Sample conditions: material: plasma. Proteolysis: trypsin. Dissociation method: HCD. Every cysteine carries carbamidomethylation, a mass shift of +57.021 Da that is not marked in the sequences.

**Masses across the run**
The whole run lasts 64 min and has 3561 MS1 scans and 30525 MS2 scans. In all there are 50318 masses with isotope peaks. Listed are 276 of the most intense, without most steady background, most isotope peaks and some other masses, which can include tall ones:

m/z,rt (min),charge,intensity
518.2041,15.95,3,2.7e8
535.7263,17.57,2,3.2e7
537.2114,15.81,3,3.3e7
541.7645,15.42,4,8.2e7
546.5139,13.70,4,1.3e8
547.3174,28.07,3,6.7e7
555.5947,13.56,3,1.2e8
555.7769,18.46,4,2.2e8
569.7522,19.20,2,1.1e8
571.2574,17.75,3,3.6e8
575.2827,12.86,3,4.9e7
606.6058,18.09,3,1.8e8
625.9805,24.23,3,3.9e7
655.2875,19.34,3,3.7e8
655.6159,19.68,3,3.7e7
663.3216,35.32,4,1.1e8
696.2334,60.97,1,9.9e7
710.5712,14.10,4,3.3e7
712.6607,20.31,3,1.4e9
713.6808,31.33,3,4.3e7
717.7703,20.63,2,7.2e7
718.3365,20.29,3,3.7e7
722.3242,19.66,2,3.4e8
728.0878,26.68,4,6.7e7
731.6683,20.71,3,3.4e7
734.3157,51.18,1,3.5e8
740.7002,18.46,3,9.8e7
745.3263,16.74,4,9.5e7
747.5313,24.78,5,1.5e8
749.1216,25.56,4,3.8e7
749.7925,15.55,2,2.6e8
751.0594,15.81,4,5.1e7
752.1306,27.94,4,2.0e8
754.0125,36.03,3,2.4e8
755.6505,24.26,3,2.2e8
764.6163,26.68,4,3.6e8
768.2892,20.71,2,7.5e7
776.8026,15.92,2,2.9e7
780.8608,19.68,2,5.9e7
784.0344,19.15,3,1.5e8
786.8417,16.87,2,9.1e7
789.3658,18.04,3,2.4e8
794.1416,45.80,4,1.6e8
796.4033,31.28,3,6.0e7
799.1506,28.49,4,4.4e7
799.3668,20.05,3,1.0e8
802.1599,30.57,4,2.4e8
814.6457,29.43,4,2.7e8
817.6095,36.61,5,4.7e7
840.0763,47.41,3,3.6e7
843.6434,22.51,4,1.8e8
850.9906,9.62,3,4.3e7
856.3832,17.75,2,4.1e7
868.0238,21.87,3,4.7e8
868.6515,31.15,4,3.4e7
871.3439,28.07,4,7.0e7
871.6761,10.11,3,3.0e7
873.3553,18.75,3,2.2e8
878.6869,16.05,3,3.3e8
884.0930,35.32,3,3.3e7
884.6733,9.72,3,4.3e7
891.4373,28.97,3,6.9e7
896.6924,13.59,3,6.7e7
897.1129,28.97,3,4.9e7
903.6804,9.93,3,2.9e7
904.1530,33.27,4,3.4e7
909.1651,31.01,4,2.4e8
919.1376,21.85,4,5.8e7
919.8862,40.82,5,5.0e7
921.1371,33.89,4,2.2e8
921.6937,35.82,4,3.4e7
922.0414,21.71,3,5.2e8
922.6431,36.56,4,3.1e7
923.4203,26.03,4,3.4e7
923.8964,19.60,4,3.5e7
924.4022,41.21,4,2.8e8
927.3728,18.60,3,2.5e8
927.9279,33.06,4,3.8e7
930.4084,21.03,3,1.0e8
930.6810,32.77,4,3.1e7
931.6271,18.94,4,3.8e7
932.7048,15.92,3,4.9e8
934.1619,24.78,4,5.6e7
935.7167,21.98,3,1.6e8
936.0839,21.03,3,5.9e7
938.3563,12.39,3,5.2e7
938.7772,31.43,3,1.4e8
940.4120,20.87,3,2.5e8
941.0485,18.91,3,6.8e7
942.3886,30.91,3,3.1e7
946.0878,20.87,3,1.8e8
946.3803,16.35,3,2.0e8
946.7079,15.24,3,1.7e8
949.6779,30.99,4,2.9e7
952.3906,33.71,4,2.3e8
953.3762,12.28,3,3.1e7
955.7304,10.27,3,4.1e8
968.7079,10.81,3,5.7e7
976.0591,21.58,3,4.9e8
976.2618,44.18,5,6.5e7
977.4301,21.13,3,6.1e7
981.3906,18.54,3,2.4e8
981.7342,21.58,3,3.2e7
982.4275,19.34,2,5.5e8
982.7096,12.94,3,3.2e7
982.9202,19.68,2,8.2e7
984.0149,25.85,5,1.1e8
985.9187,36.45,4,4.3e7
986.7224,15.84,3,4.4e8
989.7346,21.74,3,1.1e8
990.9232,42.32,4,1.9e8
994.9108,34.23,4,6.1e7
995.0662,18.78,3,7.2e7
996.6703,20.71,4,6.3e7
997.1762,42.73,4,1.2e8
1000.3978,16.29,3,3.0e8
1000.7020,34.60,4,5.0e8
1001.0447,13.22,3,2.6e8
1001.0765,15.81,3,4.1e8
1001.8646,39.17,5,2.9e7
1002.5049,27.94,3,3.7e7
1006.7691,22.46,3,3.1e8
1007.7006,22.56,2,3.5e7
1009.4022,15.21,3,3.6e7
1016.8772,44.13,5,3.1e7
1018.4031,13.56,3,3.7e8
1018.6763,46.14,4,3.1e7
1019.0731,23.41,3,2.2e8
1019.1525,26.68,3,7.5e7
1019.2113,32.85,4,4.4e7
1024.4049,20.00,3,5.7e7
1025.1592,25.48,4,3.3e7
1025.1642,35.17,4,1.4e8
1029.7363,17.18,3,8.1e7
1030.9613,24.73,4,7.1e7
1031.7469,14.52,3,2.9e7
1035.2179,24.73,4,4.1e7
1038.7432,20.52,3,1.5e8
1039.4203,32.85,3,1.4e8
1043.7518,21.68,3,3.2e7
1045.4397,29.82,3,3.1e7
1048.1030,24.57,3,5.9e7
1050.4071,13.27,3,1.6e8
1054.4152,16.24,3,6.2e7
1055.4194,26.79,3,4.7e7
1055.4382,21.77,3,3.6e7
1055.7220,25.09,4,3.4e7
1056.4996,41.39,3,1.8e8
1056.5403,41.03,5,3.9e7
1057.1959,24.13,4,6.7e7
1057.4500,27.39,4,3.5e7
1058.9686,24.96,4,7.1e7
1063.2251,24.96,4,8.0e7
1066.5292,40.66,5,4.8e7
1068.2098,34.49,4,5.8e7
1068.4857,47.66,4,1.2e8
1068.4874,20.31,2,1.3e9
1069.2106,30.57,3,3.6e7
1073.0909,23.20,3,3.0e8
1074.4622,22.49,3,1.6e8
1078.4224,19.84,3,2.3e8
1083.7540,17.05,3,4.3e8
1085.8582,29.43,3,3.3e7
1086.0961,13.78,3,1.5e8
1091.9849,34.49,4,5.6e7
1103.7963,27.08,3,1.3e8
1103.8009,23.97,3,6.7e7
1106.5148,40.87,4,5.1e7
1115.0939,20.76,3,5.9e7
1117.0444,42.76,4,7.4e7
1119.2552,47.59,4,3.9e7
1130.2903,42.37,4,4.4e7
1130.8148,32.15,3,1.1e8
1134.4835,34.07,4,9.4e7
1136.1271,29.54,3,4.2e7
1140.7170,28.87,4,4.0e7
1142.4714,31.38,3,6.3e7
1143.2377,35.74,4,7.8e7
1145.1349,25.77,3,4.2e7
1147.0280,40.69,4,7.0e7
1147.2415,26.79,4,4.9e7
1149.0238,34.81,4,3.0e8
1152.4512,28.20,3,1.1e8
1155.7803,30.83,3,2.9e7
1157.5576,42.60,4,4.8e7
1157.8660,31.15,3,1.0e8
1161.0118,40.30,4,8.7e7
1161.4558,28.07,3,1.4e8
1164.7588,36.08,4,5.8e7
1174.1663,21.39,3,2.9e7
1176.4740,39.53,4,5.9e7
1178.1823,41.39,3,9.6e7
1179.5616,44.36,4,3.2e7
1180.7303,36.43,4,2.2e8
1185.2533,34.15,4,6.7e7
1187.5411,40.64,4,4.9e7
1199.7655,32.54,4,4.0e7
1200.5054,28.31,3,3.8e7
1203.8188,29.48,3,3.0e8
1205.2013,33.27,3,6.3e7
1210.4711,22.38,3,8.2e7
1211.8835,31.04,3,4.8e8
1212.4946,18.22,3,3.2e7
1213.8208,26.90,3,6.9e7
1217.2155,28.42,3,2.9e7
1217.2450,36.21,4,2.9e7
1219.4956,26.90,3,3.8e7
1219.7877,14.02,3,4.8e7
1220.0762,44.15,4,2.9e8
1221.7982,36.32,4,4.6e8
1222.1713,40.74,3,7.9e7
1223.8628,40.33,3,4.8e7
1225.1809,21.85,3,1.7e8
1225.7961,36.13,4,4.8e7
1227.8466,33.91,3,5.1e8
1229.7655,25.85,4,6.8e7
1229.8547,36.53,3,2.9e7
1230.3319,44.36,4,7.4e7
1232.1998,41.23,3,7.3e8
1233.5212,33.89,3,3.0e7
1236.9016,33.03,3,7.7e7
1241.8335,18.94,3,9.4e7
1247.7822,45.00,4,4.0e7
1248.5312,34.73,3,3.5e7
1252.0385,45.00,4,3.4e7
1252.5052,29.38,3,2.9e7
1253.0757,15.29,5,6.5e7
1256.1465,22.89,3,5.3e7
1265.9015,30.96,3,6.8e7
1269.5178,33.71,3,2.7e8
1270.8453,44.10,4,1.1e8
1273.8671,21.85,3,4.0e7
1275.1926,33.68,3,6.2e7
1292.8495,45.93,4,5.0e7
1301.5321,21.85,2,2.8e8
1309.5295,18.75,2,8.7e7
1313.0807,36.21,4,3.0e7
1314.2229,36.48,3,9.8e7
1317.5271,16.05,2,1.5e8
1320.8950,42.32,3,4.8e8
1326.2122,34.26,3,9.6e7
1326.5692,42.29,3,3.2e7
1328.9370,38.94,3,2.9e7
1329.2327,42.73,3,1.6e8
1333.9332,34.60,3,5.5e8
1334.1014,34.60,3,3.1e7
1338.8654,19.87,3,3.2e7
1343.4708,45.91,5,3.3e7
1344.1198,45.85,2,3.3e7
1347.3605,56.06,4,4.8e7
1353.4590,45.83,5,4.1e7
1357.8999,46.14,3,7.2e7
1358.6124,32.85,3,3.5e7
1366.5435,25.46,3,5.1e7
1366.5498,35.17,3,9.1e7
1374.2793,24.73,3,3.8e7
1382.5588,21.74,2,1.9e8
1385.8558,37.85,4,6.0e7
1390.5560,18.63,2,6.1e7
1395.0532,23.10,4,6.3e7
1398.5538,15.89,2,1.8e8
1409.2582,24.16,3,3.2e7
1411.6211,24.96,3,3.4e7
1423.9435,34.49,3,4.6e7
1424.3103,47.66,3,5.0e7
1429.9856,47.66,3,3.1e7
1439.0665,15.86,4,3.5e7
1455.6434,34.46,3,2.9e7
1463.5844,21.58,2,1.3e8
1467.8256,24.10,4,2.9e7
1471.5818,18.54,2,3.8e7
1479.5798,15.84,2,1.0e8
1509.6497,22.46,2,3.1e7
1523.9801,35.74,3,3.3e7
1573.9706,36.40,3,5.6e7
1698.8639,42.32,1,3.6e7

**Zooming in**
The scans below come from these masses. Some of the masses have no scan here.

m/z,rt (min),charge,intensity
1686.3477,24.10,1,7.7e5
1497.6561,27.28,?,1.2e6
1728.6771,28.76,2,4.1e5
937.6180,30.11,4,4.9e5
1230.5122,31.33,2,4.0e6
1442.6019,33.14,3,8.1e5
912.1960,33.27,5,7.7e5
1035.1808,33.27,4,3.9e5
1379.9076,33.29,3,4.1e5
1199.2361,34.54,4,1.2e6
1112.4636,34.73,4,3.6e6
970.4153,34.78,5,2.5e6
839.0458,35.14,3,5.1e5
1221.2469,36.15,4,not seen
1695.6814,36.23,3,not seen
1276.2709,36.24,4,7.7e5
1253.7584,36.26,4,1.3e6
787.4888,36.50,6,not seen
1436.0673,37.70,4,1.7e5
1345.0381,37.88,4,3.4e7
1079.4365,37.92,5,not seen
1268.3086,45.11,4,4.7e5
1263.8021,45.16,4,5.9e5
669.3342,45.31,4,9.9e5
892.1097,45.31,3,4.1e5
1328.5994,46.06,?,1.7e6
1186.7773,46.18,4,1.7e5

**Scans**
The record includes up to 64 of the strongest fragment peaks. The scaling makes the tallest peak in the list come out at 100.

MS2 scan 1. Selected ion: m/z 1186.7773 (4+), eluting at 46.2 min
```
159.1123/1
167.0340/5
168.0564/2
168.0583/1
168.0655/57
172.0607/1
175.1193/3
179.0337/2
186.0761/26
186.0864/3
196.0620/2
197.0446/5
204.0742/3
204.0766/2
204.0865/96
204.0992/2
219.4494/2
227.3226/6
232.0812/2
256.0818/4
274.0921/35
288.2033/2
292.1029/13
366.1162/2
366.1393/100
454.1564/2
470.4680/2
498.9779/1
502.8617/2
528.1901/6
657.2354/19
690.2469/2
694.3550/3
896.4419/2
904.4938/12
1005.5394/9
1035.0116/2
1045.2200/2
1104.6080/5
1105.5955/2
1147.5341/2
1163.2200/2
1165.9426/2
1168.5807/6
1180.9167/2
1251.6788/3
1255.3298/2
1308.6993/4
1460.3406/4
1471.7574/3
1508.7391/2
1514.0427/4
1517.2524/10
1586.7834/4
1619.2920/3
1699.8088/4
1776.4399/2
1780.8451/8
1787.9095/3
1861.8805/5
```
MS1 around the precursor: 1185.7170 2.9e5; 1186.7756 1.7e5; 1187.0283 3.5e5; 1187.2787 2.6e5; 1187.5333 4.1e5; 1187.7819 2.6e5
Proposed peptide: AN[Glycan:HexNAc4Hex5NeuAc1]LSSQALQMSLDYGFVTPLTSMSIR [fairly confident]
Identified fragments: [(175.12, "y1"), (288.20, "y2"), (694.36, "y6"), (904.49, "y8"), (1005.54, "y9"), (1104.61, "y10"), (1251.68, "y11"), (1308.70, "y12"), (1471.76, "y13"), (1586.78, "y14"), (186.09, "b2"), (896.44, "b9-NH3"), (168.07, "HexNAc-2H2O"), (186.08, "HexNAc-H2O"), (204.09, "HexNAc"), (274.09, "NeuAc-H2O"), (292.10, "NeuAc"), (366.14, "HexHexNAc"), (528.19, "Hex2HexNAc"), (657.24, "HexHexNAcNeuAc"), (1517.25, "Y1(2+)"), (1699.81, "Y3(2+)"), (1780.85, "Y4(2+)"), (1861.88, "Y5(2+)")]

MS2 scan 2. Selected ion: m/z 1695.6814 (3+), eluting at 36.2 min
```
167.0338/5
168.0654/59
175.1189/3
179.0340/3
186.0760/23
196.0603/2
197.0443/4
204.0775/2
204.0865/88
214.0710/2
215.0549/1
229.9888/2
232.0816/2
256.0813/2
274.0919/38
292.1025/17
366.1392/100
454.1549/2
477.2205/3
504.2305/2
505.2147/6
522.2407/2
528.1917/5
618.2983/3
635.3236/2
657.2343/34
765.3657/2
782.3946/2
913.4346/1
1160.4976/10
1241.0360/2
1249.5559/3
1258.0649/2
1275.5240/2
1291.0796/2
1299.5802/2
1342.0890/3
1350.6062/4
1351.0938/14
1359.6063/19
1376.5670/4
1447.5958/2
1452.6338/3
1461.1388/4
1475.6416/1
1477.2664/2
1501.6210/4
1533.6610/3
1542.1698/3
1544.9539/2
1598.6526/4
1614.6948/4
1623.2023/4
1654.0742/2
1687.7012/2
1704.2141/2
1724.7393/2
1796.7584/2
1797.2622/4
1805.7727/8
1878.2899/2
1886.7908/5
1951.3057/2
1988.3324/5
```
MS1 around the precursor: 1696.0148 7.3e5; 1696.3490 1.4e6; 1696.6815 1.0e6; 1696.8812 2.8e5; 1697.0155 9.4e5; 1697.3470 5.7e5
Proposed peptide: QQQHLFGSNVTDCSGNFCLFR, carrying an N-glycan of composition HexNAc5Hex6NeuAc2 (+2569.905 Da) at an undetermined site [fairly confident]
Identified fragments: [(175.12, "y1"), (913.43, "y7"), (1160.50, "y9"), (1275.52, "y10"), (1376.57, "y11"), (1475.64, "y12"), (522.24, "b4"), (635.32, "b5"), (782.39, "b6"), (504.23, "b4-H2O"), (505.21, "b4-NH3"), (618.30, "b5-NH3"), (765.37, "b6-NH3"), (168.07, "HexNAc-2H2O"), (186.08, "HexNAc-H2O"), (204.09, "HexNAc"), (274.09, "NeuAc-H2O"), (292.10, "NeuAc"), (366.14, "HexHexNAc"), (528.19, "Hex2HexNAc"), (657.23, "HexHexNAcNeuAc"), (1258.06, "Y0(2+)"), (1359.61, "Y1(2+)"), (1461.14, "Y2(2+)"), (1542.17, "Y3(2+)"), (1623.20, "Y4(2+)"), (1704.21, "Y5(2+)")]

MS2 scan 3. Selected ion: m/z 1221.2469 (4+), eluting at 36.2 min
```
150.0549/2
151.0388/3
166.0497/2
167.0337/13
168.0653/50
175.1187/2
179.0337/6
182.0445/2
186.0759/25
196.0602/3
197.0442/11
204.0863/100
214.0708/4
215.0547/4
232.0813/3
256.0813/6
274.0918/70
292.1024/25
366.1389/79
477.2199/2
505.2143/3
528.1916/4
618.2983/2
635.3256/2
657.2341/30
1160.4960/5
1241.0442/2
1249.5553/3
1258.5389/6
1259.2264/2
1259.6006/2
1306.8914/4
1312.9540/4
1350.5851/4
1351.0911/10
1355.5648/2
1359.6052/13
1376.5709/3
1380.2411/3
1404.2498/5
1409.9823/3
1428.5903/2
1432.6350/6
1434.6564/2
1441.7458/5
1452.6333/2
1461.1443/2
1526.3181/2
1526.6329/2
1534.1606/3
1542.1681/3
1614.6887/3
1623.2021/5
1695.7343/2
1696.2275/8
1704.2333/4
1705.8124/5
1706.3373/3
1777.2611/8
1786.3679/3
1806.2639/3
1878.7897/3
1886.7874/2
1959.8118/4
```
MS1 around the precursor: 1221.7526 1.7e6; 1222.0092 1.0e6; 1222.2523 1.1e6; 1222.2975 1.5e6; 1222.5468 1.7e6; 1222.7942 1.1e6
Proposed peptide: QQQHLFGSNVTDCSGNFCLFR with an N-glycan of about 2367 Da, composition not settled [fairly confident]
Identified fragments: [(175.12, "y1"), (1160.50, "y9"), (1376.57, "y11"), (635.33, "b5"), (505.21, "b4-NH3"), (618.30, "b5-NH3"), (168.07, "HexNAc-2H2O"), (186.08, "HexNAc-H2O"), (204.09, "HexNAc"), (274.09, "NeuAc-H2O"), (292.10, "NeuAc"), (366.14, "HexHexNAc"), (528.19, "Hex2HexNAc"), (657.23, "HexHexNAcNeuAc"), (1359.61, "Y1(2+)"), (1461.14, "Y2(2+)"), (1542.17, "Y3(2+)"), (1623.20, "Y4(2+)"), (1704.23, "Y5(2+)")]

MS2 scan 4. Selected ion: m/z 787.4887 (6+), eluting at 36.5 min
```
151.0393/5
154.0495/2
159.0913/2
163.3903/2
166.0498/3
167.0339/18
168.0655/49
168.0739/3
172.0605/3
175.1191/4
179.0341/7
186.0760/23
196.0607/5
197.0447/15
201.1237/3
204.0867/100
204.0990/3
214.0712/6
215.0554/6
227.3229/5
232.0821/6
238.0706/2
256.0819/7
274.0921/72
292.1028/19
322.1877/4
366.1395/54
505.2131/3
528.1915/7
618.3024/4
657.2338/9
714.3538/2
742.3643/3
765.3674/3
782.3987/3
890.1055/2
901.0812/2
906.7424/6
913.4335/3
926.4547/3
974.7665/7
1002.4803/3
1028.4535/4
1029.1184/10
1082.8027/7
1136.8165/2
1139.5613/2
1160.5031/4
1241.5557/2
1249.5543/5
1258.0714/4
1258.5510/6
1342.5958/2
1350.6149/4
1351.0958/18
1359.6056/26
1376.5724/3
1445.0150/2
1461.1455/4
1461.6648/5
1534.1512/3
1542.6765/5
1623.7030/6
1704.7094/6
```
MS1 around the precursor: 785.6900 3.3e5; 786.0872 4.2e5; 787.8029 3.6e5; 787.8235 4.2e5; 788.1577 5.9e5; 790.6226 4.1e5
Proposed peptide: QQQHLFGSNVTDCSGNFCLFR plus an N-glycan of composition HexNAc4Hex5NeuAc2 (+2204.772 Da), site not determined [fairly confident]
Identified fragments: [(175.12, "y1"), (322.19, "y2"), (742.36, "y5"), (913.43, "y7"), (1160.50, "y9"), (1376.57, "y11"), (782.40, "b6"), (926.45, "b8"), (1139.56, "b10"), (505.21, "b4-NH3"), (618.30, "b5-NH3"), (765.37, "b6-NH3"), (168.07, "HexNAc-2H2O"), (186.08, "HexNAc-H2O"), (204.09, "HexNAc"), (274.09, "NeuAc-H2O"), (292.10, "NeuAc"), (366.14, "HexHexNAc"), (528.19, "Hex2HexNAc"), (657.23, "HexHexNAcNeuAc"), (906.74, "Y1(3+)"), (1028.45, "Y3(3+)"), (1258.07, "Y0(2+)"), (1359.61, "Y1(2+)"), (1461.15, "Y2(2+)"), (201.12, "VT internal")]

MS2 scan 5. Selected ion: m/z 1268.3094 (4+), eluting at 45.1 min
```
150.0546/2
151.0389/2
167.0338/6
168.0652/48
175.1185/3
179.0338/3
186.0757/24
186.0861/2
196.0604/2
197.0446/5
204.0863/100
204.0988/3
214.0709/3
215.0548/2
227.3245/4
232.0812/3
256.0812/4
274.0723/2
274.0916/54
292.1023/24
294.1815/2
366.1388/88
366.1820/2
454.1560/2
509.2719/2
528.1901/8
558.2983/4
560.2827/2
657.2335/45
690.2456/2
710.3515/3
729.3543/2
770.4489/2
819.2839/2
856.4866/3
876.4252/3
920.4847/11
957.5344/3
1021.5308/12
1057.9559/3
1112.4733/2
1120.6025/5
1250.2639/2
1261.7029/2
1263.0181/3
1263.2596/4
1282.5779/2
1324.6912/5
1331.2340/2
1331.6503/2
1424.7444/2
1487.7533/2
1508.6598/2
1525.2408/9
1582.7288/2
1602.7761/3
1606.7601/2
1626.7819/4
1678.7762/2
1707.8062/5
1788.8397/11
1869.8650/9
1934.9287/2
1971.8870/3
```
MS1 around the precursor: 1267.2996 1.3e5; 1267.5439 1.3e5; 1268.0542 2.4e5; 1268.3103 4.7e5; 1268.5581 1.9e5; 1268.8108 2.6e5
Proposed peptide: ANLSSQALQMSLDYGFVTPLTSM[Oxidation]SIR with an N-glycan of about 2223 Da, composition not settled, taking the precursor as the M+1 isotope peak [fairly confident]
Identified fragments: [(175.12, "y1"), (710.35, "y6"), (920.48, "y8"), (1021.53, "y9"), (1120.60, "y10"), (1324.69, "y12"), (1487.75, "y13"), (1602.78, "y14"), (186.09, "b2"), (856.49, "y8-CH4SO"), (957.53, "y9-CH4SO"), (168.07, "HexNAc-2H2O"), (186.08, "HexNAc-H2O"), (204.09, "HexNAc"), (366.14, "HexHexNAc"), (528.19, "Hex2HexNAc"), (1525.24, "Y1(2+)"), (1626.78, "Y2(2+)"), (1707.81, "Y3(2+)"), (1788.84, "Y4(2+)"), (1869.87, "Y5(2+)")]

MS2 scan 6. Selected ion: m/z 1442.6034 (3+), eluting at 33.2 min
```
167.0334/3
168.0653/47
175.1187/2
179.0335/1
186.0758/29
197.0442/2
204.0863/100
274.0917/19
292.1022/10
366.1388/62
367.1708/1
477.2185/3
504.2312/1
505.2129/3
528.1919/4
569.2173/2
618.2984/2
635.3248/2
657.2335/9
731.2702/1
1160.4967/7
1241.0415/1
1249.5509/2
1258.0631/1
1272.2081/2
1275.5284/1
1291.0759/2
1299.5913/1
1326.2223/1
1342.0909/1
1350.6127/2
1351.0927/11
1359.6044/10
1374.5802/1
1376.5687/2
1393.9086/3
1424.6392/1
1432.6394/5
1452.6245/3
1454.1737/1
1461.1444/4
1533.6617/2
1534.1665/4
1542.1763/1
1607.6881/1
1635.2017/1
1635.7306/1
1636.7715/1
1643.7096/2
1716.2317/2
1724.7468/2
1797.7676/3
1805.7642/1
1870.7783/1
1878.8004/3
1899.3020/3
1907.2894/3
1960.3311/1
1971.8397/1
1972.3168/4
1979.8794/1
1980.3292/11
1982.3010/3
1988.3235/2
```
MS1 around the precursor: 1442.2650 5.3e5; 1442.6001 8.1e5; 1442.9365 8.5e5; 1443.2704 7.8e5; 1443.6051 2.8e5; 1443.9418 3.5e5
Proposed peptide: QQQHLFGSNVTDCSGNFCLFR, glycosylated (about 1810 Da of glycan, composition uncertain), taking the precursor as the M+1 isotope peak [fairly confident]
Identified fragments: [(175.12, "y1"), (1160.50, "y9"), (1275.53, "y10"), (1376.57, "y11"), (635.32, "b5"), (367.17, "b3-H2O"), (504.23, "b4-H2O"), (505.21, "b4-NH3"), (618.30, "b5-NH3"), (168.07, "HexNAc-2H2O"), (186.08, "HexNAc-H2O"), (204.09, "HexNAc"), (366.14, "HexHexNAc"), (528.19, "Hex2HexNAc"), (1258.06, "Y0(2+)"), (1359.60, "Y1(2+)"), (1432.64, "Y1+Fuc(2+)"), (1461.14, "Y2(2+)"), (1534.17, "Y2+Fuc(2+)"), (1542.18, "Y3(2+)")]

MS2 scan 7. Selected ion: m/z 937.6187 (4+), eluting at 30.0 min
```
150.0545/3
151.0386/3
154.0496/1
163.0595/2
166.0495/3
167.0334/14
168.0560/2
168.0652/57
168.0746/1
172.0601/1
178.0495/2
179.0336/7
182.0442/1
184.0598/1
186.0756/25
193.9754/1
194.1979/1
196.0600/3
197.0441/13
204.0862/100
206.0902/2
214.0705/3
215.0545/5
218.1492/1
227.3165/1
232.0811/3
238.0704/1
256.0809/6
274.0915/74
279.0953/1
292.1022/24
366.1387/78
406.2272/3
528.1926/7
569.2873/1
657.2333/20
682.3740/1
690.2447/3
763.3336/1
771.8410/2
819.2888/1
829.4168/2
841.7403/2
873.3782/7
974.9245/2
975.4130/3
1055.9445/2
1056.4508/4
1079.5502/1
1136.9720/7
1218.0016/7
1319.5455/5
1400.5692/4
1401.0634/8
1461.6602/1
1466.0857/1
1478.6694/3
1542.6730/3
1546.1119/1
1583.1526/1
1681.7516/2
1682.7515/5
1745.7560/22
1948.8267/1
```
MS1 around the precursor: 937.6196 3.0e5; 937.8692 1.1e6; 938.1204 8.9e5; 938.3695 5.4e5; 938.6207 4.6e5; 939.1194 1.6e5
Proposed peptide: YDFN[Glycan:HexNAc4Hex5NeuAc2]SSM[Oxidation]LYSTAK [fairly confident]
Identified fragments: [(218.15, "y2"), (406.23, "y4"), (569.29, "y5"), (682.37, "y6"), (829.42, "y7"), (279.10, "b2"), (168.07, "HexNAc-2H2O"), (186.08, "HexNAc-H2O"), (204.09, "HexNAc"), (274.09, "NeuAc-H2O"), (292.10, "NeuAc"), (366.14, "HexHexNAc"), (528.19, "Hex2HexNAc"), (657.23, "HexHexNAcNeuAc"), (771.84, "Y0(2+)"), (873.38, "Y1(2+)"), (974.92, "Y2(2+)"), (1055.94, "Y3(2+)"), (1136.97, "Y4(2+)"), (1218.00, "Y5(2+)"), (1542.67, "Y0"), (1745.76, "Y1"), (1948.83, "Y2"), (1056.45, "Y3(2+) isotope")]

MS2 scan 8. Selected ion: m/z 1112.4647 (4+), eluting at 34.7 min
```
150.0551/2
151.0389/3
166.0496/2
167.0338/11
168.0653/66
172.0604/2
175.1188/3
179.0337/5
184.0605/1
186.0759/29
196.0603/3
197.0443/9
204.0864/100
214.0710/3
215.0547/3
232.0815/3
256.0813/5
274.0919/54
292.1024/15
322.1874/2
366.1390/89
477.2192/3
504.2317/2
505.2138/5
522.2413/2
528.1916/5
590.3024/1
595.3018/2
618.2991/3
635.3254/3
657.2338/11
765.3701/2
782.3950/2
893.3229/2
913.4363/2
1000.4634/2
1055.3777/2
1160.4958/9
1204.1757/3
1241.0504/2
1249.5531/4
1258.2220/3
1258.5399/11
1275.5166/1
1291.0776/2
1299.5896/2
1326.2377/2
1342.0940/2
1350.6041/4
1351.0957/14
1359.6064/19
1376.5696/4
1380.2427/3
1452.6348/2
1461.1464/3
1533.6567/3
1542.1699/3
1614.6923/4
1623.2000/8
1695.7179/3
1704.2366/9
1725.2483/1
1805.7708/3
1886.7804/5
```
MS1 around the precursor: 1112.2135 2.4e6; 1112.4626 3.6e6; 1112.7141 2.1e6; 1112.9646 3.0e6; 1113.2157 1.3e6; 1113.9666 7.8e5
Proposed peptide: QQQHLFGSNVTDCSGNFCLFR with an N-glycan of about 1931 Da, composition not settled, taking the precursor as the M+1 isotope peak [fairly confident]
Identified fragments: [(175.12, "y1"), (322.19, "y2"), (595.30, "y4"), (913.44, "y7"), (1000.46, "y8"), (1160.50, "y9"), (1275.52, "y10"), (1376.57, "y11"), (522.24, "b4"), (635.33, "b5"), (782.40, "b6"), (504.23, "b4-H2O"), (505.21, "b4-NH3"), (618.30, "b5-NH3"), (765.37, "b6-NH3"), (168.07, "HexNAc-2H2O"), (186.08, "HexNAc-H2O"), (204.09, "HexNAc"), (366.14, "HexHexNAc"), (528.19, "Hex2HexNAc"), (1359.61, "Y1(2+)"), (1461.15, "Y2(2+)"), (1542.17, "Y3(2+)"), (1623.20, "Y4(2+)"), (1704.24, "Y5(2+)")]

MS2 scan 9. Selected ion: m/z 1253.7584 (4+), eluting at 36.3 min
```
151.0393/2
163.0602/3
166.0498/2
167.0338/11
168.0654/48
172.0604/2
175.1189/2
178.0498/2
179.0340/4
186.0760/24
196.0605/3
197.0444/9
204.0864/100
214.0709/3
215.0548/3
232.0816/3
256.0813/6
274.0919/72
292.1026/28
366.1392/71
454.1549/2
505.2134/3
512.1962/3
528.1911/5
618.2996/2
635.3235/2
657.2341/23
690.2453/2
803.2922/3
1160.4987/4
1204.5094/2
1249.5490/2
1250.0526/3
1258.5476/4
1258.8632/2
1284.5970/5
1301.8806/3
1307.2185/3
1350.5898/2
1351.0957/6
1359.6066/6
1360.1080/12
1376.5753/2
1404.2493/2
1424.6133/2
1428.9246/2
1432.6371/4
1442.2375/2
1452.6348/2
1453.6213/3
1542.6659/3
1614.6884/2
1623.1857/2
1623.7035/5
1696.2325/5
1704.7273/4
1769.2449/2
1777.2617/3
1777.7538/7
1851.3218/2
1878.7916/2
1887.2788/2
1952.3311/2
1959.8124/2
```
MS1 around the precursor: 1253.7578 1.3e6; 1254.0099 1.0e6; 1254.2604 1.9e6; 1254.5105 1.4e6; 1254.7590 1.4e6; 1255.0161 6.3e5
Proposed peptide: QQQHLFGSNVTDCSGNFCLFR, glycosylated (about 2497 Da of glycan, composition uncertain) [fairly confident]
Identified fragments: [(175.12, "y1"), (1160.50, "y9"), (1376.58, "y11"), (635.32, "b5"), (505.21, "b4-NH3"), (618.30, "b5-NH3"), (168.07, "HexNAc-2H2O"), (186.08, "HexNAc-H2O"), (204.09, "HexNAc"), (366.14, "HexHexNAc"), (512.20, "HexHexNAcFuc"), (528.19, "Hex2HexNAc"), (1359.61, "Y1(2+)"), (1432.64, "Y1+Fuc(2+)"), (1623.19, "Y4(2+)"), (1360.11, "Y1(2+) isotope")]

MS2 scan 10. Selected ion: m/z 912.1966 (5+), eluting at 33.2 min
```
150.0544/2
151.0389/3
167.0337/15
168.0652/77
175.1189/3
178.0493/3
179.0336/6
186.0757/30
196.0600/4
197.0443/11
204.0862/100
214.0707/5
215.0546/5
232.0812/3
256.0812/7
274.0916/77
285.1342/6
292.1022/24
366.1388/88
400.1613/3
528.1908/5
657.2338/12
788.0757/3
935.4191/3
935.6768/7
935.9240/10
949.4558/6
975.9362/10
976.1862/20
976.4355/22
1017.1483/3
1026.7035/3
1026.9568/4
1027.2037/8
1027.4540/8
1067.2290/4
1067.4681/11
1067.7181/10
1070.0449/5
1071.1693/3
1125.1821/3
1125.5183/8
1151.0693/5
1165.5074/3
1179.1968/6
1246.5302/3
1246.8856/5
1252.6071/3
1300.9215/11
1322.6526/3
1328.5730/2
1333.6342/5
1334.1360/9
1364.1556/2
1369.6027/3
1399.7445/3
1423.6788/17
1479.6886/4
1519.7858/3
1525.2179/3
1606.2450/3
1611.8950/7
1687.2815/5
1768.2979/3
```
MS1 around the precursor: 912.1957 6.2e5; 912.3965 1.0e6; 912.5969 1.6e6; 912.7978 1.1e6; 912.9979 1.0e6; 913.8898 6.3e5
Proposed peptide: none found

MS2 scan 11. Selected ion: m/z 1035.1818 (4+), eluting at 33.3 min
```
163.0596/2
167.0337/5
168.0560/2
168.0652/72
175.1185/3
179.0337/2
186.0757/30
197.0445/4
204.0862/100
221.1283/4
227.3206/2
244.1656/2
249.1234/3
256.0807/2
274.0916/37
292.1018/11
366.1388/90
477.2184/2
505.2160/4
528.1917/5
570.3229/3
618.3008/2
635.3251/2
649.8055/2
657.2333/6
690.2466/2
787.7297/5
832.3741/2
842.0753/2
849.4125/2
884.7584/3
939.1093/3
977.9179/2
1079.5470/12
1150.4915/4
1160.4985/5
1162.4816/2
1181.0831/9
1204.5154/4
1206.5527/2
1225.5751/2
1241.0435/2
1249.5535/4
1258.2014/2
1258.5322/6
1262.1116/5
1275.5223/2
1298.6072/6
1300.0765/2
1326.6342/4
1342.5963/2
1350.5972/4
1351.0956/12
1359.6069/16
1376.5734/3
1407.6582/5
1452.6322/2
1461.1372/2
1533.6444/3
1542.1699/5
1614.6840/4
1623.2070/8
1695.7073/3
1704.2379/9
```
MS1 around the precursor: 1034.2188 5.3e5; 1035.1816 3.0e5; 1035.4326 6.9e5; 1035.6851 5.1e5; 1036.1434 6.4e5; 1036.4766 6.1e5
Proposed peptide: QQQHLFGSNVTDCSGNFCLFR, glycosylated (about 1623 Da of glycan, composition uncertain) [fairly confident]
Identified fragments: [(175.12, "y1"), (1160.50, "y9"), (1275.52, "y10"), (1376.57, "y11"), (635.33, "b5"), (505.22, "b4-NH3"), (618.30, "b5-NH3"), (168.07, "HexNAc-2H2O"), (186.08, "HexNAc-H2O"), (204.09, "HexNAc"), (366.14, "HexHexNAc"), (528.19, "Hex2HexNAc"), (1359.61, "Y1(2+)"), (1461.14, "Y2(2+)"), (1542.17, "Y3(2+)"), (1623.21, "Y4(2+)")]

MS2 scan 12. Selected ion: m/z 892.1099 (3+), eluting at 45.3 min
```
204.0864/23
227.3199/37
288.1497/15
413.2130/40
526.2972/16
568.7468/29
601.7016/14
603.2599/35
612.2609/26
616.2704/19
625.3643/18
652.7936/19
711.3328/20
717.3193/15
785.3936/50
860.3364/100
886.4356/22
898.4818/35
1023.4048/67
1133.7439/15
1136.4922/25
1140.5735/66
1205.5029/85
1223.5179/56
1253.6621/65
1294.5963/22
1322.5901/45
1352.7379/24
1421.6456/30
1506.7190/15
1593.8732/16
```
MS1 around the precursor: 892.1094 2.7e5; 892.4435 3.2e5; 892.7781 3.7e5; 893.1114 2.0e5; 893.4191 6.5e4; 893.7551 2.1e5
Proposed peptide: RMPCAEDYLSVVLNQLCVLHEK [confident]
Identified fragments: [(413.21, "y3"), (526.30, "y4"), (625.36, "y5"), (785.39, "y6"), (898.48, "y7"), (1140.57, "y9"), (1253.66, "y10"), (1352.74, "y11"), (288.15, "b2"), (616.27, "b5"), (860.34, "b7"), (1023.40, "b8"), (1136.49, "b9"), (568.75, "b9(2+)"), (1223.52, "b10"), (612.26, "b10(2+)"), (1322.59, "b11"), (1421.65, "b12"), (711.33, "b12(2+)"), (1205.50, "b10-H2O"), (603.26, "b10-H2O(2+)"), (652.79, "b11-H2O(2+)"), (1294.60, "a11"), (886.44, "precursor-NH3(3+)")]

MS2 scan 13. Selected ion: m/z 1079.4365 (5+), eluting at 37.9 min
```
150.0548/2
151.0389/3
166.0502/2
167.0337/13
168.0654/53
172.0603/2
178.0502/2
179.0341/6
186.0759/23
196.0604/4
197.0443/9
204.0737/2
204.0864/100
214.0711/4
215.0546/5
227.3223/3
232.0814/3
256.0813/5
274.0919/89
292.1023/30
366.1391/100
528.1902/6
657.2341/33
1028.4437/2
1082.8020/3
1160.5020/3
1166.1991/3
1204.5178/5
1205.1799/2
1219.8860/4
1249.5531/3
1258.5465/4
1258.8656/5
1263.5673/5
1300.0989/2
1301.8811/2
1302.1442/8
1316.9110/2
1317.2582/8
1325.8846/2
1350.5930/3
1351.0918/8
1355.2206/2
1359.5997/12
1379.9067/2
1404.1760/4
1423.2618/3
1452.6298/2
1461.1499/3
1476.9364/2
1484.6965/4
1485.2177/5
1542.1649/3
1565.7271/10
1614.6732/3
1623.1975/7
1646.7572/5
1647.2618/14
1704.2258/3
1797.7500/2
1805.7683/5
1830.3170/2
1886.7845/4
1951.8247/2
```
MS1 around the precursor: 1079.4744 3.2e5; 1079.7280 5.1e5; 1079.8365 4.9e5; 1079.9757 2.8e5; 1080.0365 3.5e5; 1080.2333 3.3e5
Proposed peptide: no peptide assigned

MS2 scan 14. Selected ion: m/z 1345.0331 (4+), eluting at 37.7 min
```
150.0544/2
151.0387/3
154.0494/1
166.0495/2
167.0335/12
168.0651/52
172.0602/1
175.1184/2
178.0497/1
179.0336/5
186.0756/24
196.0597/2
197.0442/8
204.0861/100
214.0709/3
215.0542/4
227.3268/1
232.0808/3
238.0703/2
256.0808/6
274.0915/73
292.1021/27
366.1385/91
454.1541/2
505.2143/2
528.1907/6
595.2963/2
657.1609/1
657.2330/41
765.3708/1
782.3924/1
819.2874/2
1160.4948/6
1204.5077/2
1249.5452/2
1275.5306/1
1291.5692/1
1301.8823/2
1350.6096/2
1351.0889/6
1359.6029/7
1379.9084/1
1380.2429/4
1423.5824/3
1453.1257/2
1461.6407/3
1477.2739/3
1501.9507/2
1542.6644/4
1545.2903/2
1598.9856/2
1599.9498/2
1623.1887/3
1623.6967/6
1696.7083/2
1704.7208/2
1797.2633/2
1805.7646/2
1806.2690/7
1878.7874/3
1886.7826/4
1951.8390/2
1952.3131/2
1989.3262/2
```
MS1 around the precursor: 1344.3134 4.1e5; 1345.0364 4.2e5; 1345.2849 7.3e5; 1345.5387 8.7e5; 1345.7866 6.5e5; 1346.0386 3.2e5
Proposed peptide: no reliable match

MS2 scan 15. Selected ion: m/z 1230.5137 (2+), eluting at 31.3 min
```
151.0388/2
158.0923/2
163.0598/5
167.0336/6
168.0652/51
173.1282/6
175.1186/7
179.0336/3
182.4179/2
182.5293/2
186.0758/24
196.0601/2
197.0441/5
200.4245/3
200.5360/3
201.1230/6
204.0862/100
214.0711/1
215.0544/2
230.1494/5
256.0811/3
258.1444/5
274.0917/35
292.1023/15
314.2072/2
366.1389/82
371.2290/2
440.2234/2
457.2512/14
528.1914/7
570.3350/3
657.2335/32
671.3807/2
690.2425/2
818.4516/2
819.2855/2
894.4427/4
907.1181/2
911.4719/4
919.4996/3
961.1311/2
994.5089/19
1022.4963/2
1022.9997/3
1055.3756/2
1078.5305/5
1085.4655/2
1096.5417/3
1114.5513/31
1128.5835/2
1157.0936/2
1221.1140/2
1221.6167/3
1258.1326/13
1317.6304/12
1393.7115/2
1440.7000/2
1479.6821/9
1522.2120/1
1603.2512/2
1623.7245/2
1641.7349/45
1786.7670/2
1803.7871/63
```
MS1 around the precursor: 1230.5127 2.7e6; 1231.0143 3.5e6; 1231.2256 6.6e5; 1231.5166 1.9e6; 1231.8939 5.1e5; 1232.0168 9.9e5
Proposed peptide: not identified

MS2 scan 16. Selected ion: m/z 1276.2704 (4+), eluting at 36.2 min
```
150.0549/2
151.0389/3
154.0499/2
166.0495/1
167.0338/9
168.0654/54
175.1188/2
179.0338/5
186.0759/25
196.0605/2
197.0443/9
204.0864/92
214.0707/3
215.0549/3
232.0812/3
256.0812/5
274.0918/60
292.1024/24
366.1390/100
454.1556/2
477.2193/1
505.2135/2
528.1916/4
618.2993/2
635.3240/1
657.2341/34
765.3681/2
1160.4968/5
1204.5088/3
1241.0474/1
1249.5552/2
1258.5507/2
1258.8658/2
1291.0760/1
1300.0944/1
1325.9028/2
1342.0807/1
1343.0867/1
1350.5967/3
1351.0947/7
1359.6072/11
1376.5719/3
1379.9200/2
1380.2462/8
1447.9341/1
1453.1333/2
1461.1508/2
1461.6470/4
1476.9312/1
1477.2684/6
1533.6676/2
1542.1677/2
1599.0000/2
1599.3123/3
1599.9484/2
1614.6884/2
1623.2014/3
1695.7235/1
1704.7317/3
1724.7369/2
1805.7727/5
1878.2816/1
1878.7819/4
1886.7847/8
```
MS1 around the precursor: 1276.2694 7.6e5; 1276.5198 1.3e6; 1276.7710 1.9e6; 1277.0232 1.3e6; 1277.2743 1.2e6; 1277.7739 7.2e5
Proposed peptide: QQQHLFGSNVTDCSGNFCLFR with an N-glycan of about 2587 Da, composition not settled [fairly confident]
Identified fragments: [(175.12, "y1"), (1160.50, "y9"), (1376.57, "y11"), (635.32, "b5"), (505.21, "b4-NH3"), (618.30, "b5-NH3"), (765.37, "b6-NH3"), (168.07, "HexNAc-2H2O"), (186.08, "HexNAc-H2O"), (204.09, "HexNAc"), (274.09, "NeuAc-H2O"), (292.10, "NeuAc"), (366.14, "HexHexNAc"), (528.19, "Hex2HexNAc"), (657.23, "HexHexNAcNeuAc"), (1359.61, "Y1(2+)"), (1461.15, "Y2(2+)"), (1542.17, "Y3(2+)"), (1623.20, "Y4(2+)"), (1461.65, "Y2(2+) isotope")]

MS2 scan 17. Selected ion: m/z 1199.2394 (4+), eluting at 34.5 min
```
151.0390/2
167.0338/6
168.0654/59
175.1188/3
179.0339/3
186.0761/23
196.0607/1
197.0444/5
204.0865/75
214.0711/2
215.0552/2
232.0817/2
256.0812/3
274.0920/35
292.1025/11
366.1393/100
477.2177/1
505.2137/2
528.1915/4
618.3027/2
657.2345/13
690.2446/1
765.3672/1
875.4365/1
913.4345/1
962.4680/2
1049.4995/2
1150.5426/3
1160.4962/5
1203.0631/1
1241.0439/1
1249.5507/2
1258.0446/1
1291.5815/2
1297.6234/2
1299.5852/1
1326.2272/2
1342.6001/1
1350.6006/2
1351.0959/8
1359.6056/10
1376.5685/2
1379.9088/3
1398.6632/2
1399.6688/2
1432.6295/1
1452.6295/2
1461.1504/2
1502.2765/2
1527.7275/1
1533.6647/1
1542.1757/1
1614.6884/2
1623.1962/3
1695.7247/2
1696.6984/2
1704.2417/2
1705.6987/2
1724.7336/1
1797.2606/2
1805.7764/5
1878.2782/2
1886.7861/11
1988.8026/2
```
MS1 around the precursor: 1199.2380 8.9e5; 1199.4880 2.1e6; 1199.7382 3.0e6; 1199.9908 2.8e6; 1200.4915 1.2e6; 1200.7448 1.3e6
Proposed peptide: QQQHLFGSNVTDCSGNFCLFR, glycosylated (about 2279 Da of glycan, composition uncertain) [fairly confident]
Identified fragments: [(175.12, "y1"), (913.43, "y7"), (1160.50, "y9"), (1376.57, "y11"), (505.21, "b4-NH3"), (618.30, "b5-NH3"), (765.37, "b6-NH3"), (168.07, "HexNAc-2H2O"), (186.08, "HexNAc-H2O"), (204.09, "HexNAc"), (274.09, "NeuAc-H2O"), (292.10, "NeuAc"), (366.14, "HexHexNAc"), (528.19, "Hex2HexNAc"), (657.23, "HexHexNAcNeuAc"), (1258.04, "Y0(2+)"), (1359.61, "Y1(2+)"), (1461.15, "Y2(2+)"), (1542.18, "Y3(2+)"), (1623.20, "Y4(2+)"), (1704.24, "Y5(2+)")]

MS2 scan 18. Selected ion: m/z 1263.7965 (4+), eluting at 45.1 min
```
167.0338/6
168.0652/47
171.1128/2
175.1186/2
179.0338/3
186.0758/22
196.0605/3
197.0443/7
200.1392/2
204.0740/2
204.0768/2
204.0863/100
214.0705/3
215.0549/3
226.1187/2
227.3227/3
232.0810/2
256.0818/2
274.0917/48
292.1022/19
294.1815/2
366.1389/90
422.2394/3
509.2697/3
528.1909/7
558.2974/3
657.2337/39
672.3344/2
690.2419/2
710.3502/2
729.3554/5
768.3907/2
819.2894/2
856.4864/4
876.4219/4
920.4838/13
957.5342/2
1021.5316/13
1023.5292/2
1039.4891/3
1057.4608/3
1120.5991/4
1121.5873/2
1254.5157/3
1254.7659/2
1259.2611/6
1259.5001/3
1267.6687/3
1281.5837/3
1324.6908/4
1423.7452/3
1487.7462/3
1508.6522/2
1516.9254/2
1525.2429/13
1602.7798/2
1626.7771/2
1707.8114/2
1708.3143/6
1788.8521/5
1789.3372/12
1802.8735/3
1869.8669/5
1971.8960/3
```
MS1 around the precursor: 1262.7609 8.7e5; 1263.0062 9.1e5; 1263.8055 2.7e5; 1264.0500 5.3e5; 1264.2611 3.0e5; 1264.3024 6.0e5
Proposed peptide: AN[Glycan:HexNAc4Hex5NeuAc2]LSSQALQMSLDYGFVTPLTSM[Oxidation]SIR with an M+1 precursor [fairly confident]
Identified fragments: [(175.12, "y1"), (710.35, "y6"), (920.48, "y8"), (1021.53, "y9"), (1120.60, "y10"), (1267.67, "y11"), (1324.69, "y12"), (1487.75, "y13"), (1602.78, "y14"), (672.33, "b7"), (856.49, "y8-CH4SO"), (957.53, "y9-CH4SO"), (768.39, "b8-NH3"), (168.07, "HexNAc-2H2O"), (186.08, "HexNAc-H2O"), (204.09, "HexNAc"), (274.09, "NeuAc-H2O"), (292.10, "NeuAc"), (366.14, "HexHexNAc"), (528.19, "Hex2HexNAc"), (657.23, "HexHexNAcNeuAc"), (1525.24, "Y1(2+)"), (1626.78, "Y2(2+)"), (1707.81, "Y3(2+)"), (1869.87, "Y5(2+)"), (1708.31, "Y3(2+) isotope")]

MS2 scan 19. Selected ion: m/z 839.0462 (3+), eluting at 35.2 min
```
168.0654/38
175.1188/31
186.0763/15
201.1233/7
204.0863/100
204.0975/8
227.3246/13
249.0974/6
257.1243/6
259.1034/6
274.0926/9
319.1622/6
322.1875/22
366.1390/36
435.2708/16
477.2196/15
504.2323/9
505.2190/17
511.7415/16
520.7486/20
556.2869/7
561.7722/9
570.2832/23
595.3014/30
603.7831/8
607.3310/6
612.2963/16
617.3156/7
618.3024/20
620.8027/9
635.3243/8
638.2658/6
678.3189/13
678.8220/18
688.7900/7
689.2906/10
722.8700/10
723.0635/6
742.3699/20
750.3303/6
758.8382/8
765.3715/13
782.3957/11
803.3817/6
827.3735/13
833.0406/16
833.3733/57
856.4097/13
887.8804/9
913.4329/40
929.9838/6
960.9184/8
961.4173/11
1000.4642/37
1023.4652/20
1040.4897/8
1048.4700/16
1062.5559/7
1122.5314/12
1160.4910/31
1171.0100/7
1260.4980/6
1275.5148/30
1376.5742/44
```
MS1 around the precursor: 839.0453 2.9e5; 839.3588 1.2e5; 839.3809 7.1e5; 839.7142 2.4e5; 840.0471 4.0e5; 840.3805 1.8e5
Proposed peptide: QQQHLFGSNVTDCSGNFCLFR [confident]
Identified fragments: [(175.12, "y1"), (322.19, "y2"), (435.27, "y3"), (595.30, "y4"), (742.37, "y5"), (856.41, "y6"), (913.43, "y7"), (1000.46, "y8"), (1160.49, "y9"), (1275.51, "y10"), (638.27, "y10(2+)"), (1376.57, "y11"), (688.79, "y11(2+)"), (257.12, "b2"), (635.32, "b5"), (782.40, "b6"), (1040.49, "b9"), (520.75, "b9(2+)"), (570.28, "b10(2+)"), (620.80, "b11(2+)"), (678.32, "b12(2+)"), (960.92, "b17(2+)"), (1171.01, "b20(2+)"), (504.23, "b4-H2O"), (505.22, "b4-NH3"), (617.32, "b5-H2O"), (618.30, "b5-NH3"), (765.37, "b6-NH3"), (1023.47, "b9-NH3"), (511.74, "b9-H2O(2+)"), (1122.53, "b10-NH3"), (561.77, "b10-NH3(2+)"), (612.30, "b11-NH3(2+)"), (607.33, "a5"), (833.04, "precursor-H2O(3+)"), (833.37, "precursor-NH3(3+)"), (201.12, "VT internal"), (259.10, "GSN internal"), (678.82, "b12(2+) isotope"), (689.29, "y11(2+) isotope"), (961.42, "b17(2+) isotope")]

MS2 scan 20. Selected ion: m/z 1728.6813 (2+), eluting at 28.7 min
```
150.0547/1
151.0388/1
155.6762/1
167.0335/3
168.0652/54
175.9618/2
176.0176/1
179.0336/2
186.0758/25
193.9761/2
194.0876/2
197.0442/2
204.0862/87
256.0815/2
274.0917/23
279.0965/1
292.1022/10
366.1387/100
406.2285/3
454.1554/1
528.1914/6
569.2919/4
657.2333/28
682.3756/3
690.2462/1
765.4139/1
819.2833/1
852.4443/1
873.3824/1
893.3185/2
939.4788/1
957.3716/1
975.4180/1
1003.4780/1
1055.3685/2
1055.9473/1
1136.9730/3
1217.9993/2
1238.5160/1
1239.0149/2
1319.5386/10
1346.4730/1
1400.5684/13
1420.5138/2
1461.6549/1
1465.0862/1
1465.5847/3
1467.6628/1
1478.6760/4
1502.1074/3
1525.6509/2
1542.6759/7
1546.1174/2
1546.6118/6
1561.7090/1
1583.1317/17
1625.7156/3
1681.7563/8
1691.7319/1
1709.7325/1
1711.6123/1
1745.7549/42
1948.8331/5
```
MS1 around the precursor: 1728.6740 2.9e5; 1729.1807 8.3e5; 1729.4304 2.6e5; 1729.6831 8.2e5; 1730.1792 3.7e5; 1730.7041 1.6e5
Proposed peptide: YDFN[Glycan:HexNAc4Hex5NeuAc1]SSM[Oxidation]LYSTAK [fairly confident]
Identified fragments: [(406.23, "y4"), (569.29, "y5"), (682.38, "y6"), (1003.48, "y9"), (279.10, "b2"), (765.41, "y7-CH4SO"), (852.44, "y8-CH4SO"), (939.48, "y9-CH4SO"), (957.37, "b8-NH3"), (168.07, "HexNAc-2H2O"), (186.08, "HexNAc-H2O"), (204.09, "HexNAc"), (274.09, "NeuAc-H2O"), (292.10, "NeuAc"), (366.14, "HexHexNAc"), (528.19, "Hex2HexNAc"), (657.23, "HexHexNAcNeuAc"), (873.38, "Y1(2+)"), (1055.95, "Y3(2+)"), (1136.97, "Y4(2+)"), (1218.00, "Y5(2+)"), (1542.68, "Y0"), (1745.75, "Y1"), (1948.83, "Y2")]

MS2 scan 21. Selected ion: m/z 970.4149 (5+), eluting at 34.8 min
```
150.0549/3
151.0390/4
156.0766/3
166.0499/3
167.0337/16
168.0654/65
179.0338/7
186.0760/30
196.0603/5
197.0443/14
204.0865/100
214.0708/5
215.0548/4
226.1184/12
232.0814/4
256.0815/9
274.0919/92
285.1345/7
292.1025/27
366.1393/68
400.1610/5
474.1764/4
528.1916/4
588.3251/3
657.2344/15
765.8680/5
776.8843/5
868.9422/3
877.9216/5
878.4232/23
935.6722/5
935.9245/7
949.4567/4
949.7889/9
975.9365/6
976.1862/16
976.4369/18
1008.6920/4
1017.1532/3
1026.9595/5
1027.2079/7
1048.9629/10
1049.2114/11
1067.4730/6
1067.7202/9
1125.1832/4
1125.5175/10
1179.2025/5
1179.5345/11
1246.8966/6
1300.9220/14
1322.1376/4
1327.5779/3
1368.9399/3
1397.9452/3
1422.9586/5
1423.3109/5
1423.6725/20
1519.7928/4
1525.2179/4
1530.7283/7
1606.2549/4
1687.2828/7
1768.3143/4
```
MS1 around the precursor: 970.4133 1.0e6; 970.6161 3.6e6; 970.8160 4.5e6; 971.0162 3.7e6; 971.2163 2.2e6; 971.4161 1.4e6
Proposed peptide: no peptide assigned

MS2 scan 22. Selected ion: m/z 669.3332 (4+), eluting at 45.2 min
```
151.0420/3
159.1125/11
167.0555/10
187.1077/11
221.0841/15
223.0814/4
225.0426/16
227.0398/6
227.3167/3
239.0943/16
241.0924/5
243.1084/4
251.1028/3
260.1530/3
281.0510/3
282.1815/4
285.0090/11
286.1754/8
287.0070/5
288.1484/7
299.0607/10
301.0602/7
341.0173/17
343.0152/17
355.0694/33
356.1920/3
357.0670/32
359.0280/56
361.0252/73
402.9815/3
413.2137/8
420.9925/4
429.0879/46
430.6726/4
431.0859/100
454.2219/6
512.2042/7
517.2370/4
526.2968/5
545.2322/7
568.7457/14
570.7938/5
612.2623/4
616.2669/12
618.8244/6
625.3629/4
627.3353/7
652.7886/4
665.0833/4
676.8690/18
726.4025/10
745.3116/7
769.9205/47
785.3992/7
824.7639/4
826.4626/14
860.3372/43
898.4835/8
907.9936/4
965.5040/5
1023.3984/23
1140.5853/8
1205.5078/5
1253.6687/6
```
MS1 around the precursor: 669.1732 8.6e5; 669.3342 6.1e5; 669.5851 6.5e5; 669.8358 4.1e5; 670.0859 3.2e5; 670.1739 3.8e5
The same neutral mass as scan 12, at another charge and at about the same time. The peaks in common include that scan's b10(2+), y3, y4, y5, y6, y7, y9 and y10.
Proposed peptide: RMPCAEDYLSVVLNQLCVLHEK [confident]
Identified fragments: [(413.21, "y3"), (526.30, "y4"), (625.36, "y5"), (785.40, "y6"), (898.48, "y7"), (1140.59, "y9"), (570.79, "y9(2+)"), (1253.67, "y10"), (627.34, "y10(2+)"), (676.87, "y11(2+)"), (726.40, "y12(2+)"), (769.92, "y13(2+)"), (826.46, "y14(2+)"), (907.99, "y15(2+)"), (965.50, "y16(2+)"), (288.15, "b2"), (545.23, "b4"), (616.27, "b5"), (745.31, "b6"), (860.34, "b7"), (430.67, "b7(2+)"), (1023.40, "b8"), (512.20, "b8(2+)"), (568.75, "b9(2+)"), (612.26, "b10(2+)"), (618.82, "y10-NH3(2+)"), (1205.51, "b10-H2O"), (652.79, "b11-H2O(2+)"), (260.15, "a2"), (517.24, "a4"), (665.08, "precursor-NH3(4+)"), (286.18, "SVV internal"), (356.19, "LNQ internal")]

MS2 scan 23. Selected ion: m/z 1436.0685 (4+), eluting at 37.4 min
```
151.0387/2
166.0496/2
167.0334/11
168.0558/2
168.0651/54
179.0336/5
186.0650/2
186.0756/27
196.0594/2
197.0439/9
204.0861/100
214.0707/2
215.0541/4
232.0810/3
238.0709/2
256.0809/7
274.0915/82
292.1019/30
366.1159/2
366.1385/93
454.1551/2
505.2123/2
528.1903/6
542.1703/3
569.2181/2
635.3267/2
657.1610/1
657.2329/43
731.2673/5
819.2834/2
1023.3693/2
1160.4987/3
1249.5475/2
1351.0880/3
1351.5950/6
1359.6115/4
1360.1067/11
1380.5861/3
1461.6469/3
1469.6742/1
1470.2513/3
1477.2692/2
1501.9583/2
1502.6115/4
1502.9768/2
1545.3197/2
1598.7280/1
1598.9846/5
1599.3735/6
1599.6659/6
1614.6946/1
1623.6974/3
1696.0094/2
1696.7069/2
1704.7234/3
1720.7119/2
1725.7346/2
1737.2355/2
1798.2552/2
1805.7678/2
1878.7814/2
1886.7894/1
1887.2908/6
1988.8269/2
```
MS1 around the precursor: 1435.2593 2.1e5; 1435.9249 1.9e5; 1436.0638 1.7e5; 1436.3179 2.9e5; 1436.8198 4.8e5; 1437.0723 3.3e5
Proposed peptide: none found

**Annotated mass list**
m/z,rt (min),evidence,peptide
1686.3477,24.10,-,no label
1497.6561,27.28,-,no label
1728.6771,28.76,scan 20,YDFN[Glycan:HexNAc4Hex5NeuAc1]SSM[Oxidation]LYSTAK
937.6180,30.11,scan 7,YDFN[Glycan:HexNAc4Hex5NeuAc2]SSM[Oxidation]LYSTAK
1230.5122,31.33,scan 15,no label
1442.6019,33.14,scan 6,"QQQHLFGSNVTDCSGNFCLFR plus an N-glycan near 1810 Da; its composition is open, taking the precursor as the M+1 isotope peak"
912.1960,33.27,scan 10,no label
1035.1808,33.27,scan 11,QQQHLFGSNVTDCSGNFCLFR plus an N-glycan near 1623 Da; its composition is open
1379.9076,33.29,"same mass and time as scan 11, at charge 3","QQQHLFGSNVTDCSGNFCLFR, glycosylated (about 1623 Da of glycan, composition uncertain)"
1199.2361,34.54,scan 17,QQQHLFGSNVTDCSGNFCLFR carrying about 2279 Da of N-glycan of unsettled composition
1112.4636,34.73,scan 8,"QQQHLFGSNVTDCSGNFCLFR, glycosylated (about 1931 Da of glycan, composition uncertain), taking the precursor as the M+1 isotope peak"
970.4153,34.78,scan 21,no label
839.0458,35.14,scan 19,QQQHLFGSNVTDCSGNFCLFR
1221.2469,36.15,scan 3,QQQHLFGSNVTDCSGNFCLFR plus an N-glycan near 2367 Da; its composition is open
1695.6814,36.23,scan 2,"QQQHLFGSNVTDCSGNFCLFR and an N-glycan of composition HexNAc5Hex6NeuAc2 (+2569.905 Da), position not fixed by the fragments"
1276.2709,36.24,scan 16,"QQQHLFGSNVTDCSGNFCLFR with an N-glycan of about 2587 Da, composition not settled"
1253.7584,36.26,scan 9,"QQQHLFGSNVTDCSGNFCLFR, glycosylated (about 2497 Da of glycan, composition uncertain)"
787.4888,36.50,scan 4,QQQHLFGSNVTDCSGNFCLFR with an N-glycan of composition HexNAc4Hex5NeuAc2 (+2204.772 Da) (unlocalised)
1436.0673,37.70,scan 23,no label
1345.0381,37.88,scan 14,no label
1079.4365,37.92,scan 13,no label
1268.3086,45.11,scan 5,"ANLSSQALQMSLDYGFVTPLTSM[Oxidation]SIR with an N-glycan of about 2223 Da, composition not settled, taking the precursor as the M+1 isotope peak"
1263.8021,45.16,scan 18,AN[Glycan:HexNAc4Hex5NeuAc2]LSSQALQMSLDYGFVTPLTSM[Oxidation]SIR with an M+1 precursor
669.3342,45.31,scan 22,RMPCAEDYLSVVLNQLCVLHEK
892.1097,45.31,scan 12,RMPCAEDYLSVVLNQLCVLHEK
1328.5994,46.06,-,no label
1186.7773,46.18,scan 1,AN[Glycan:HexNAc4Hex5NeuAc1]LSSQALQMSLDYGFVTPLTSMSIR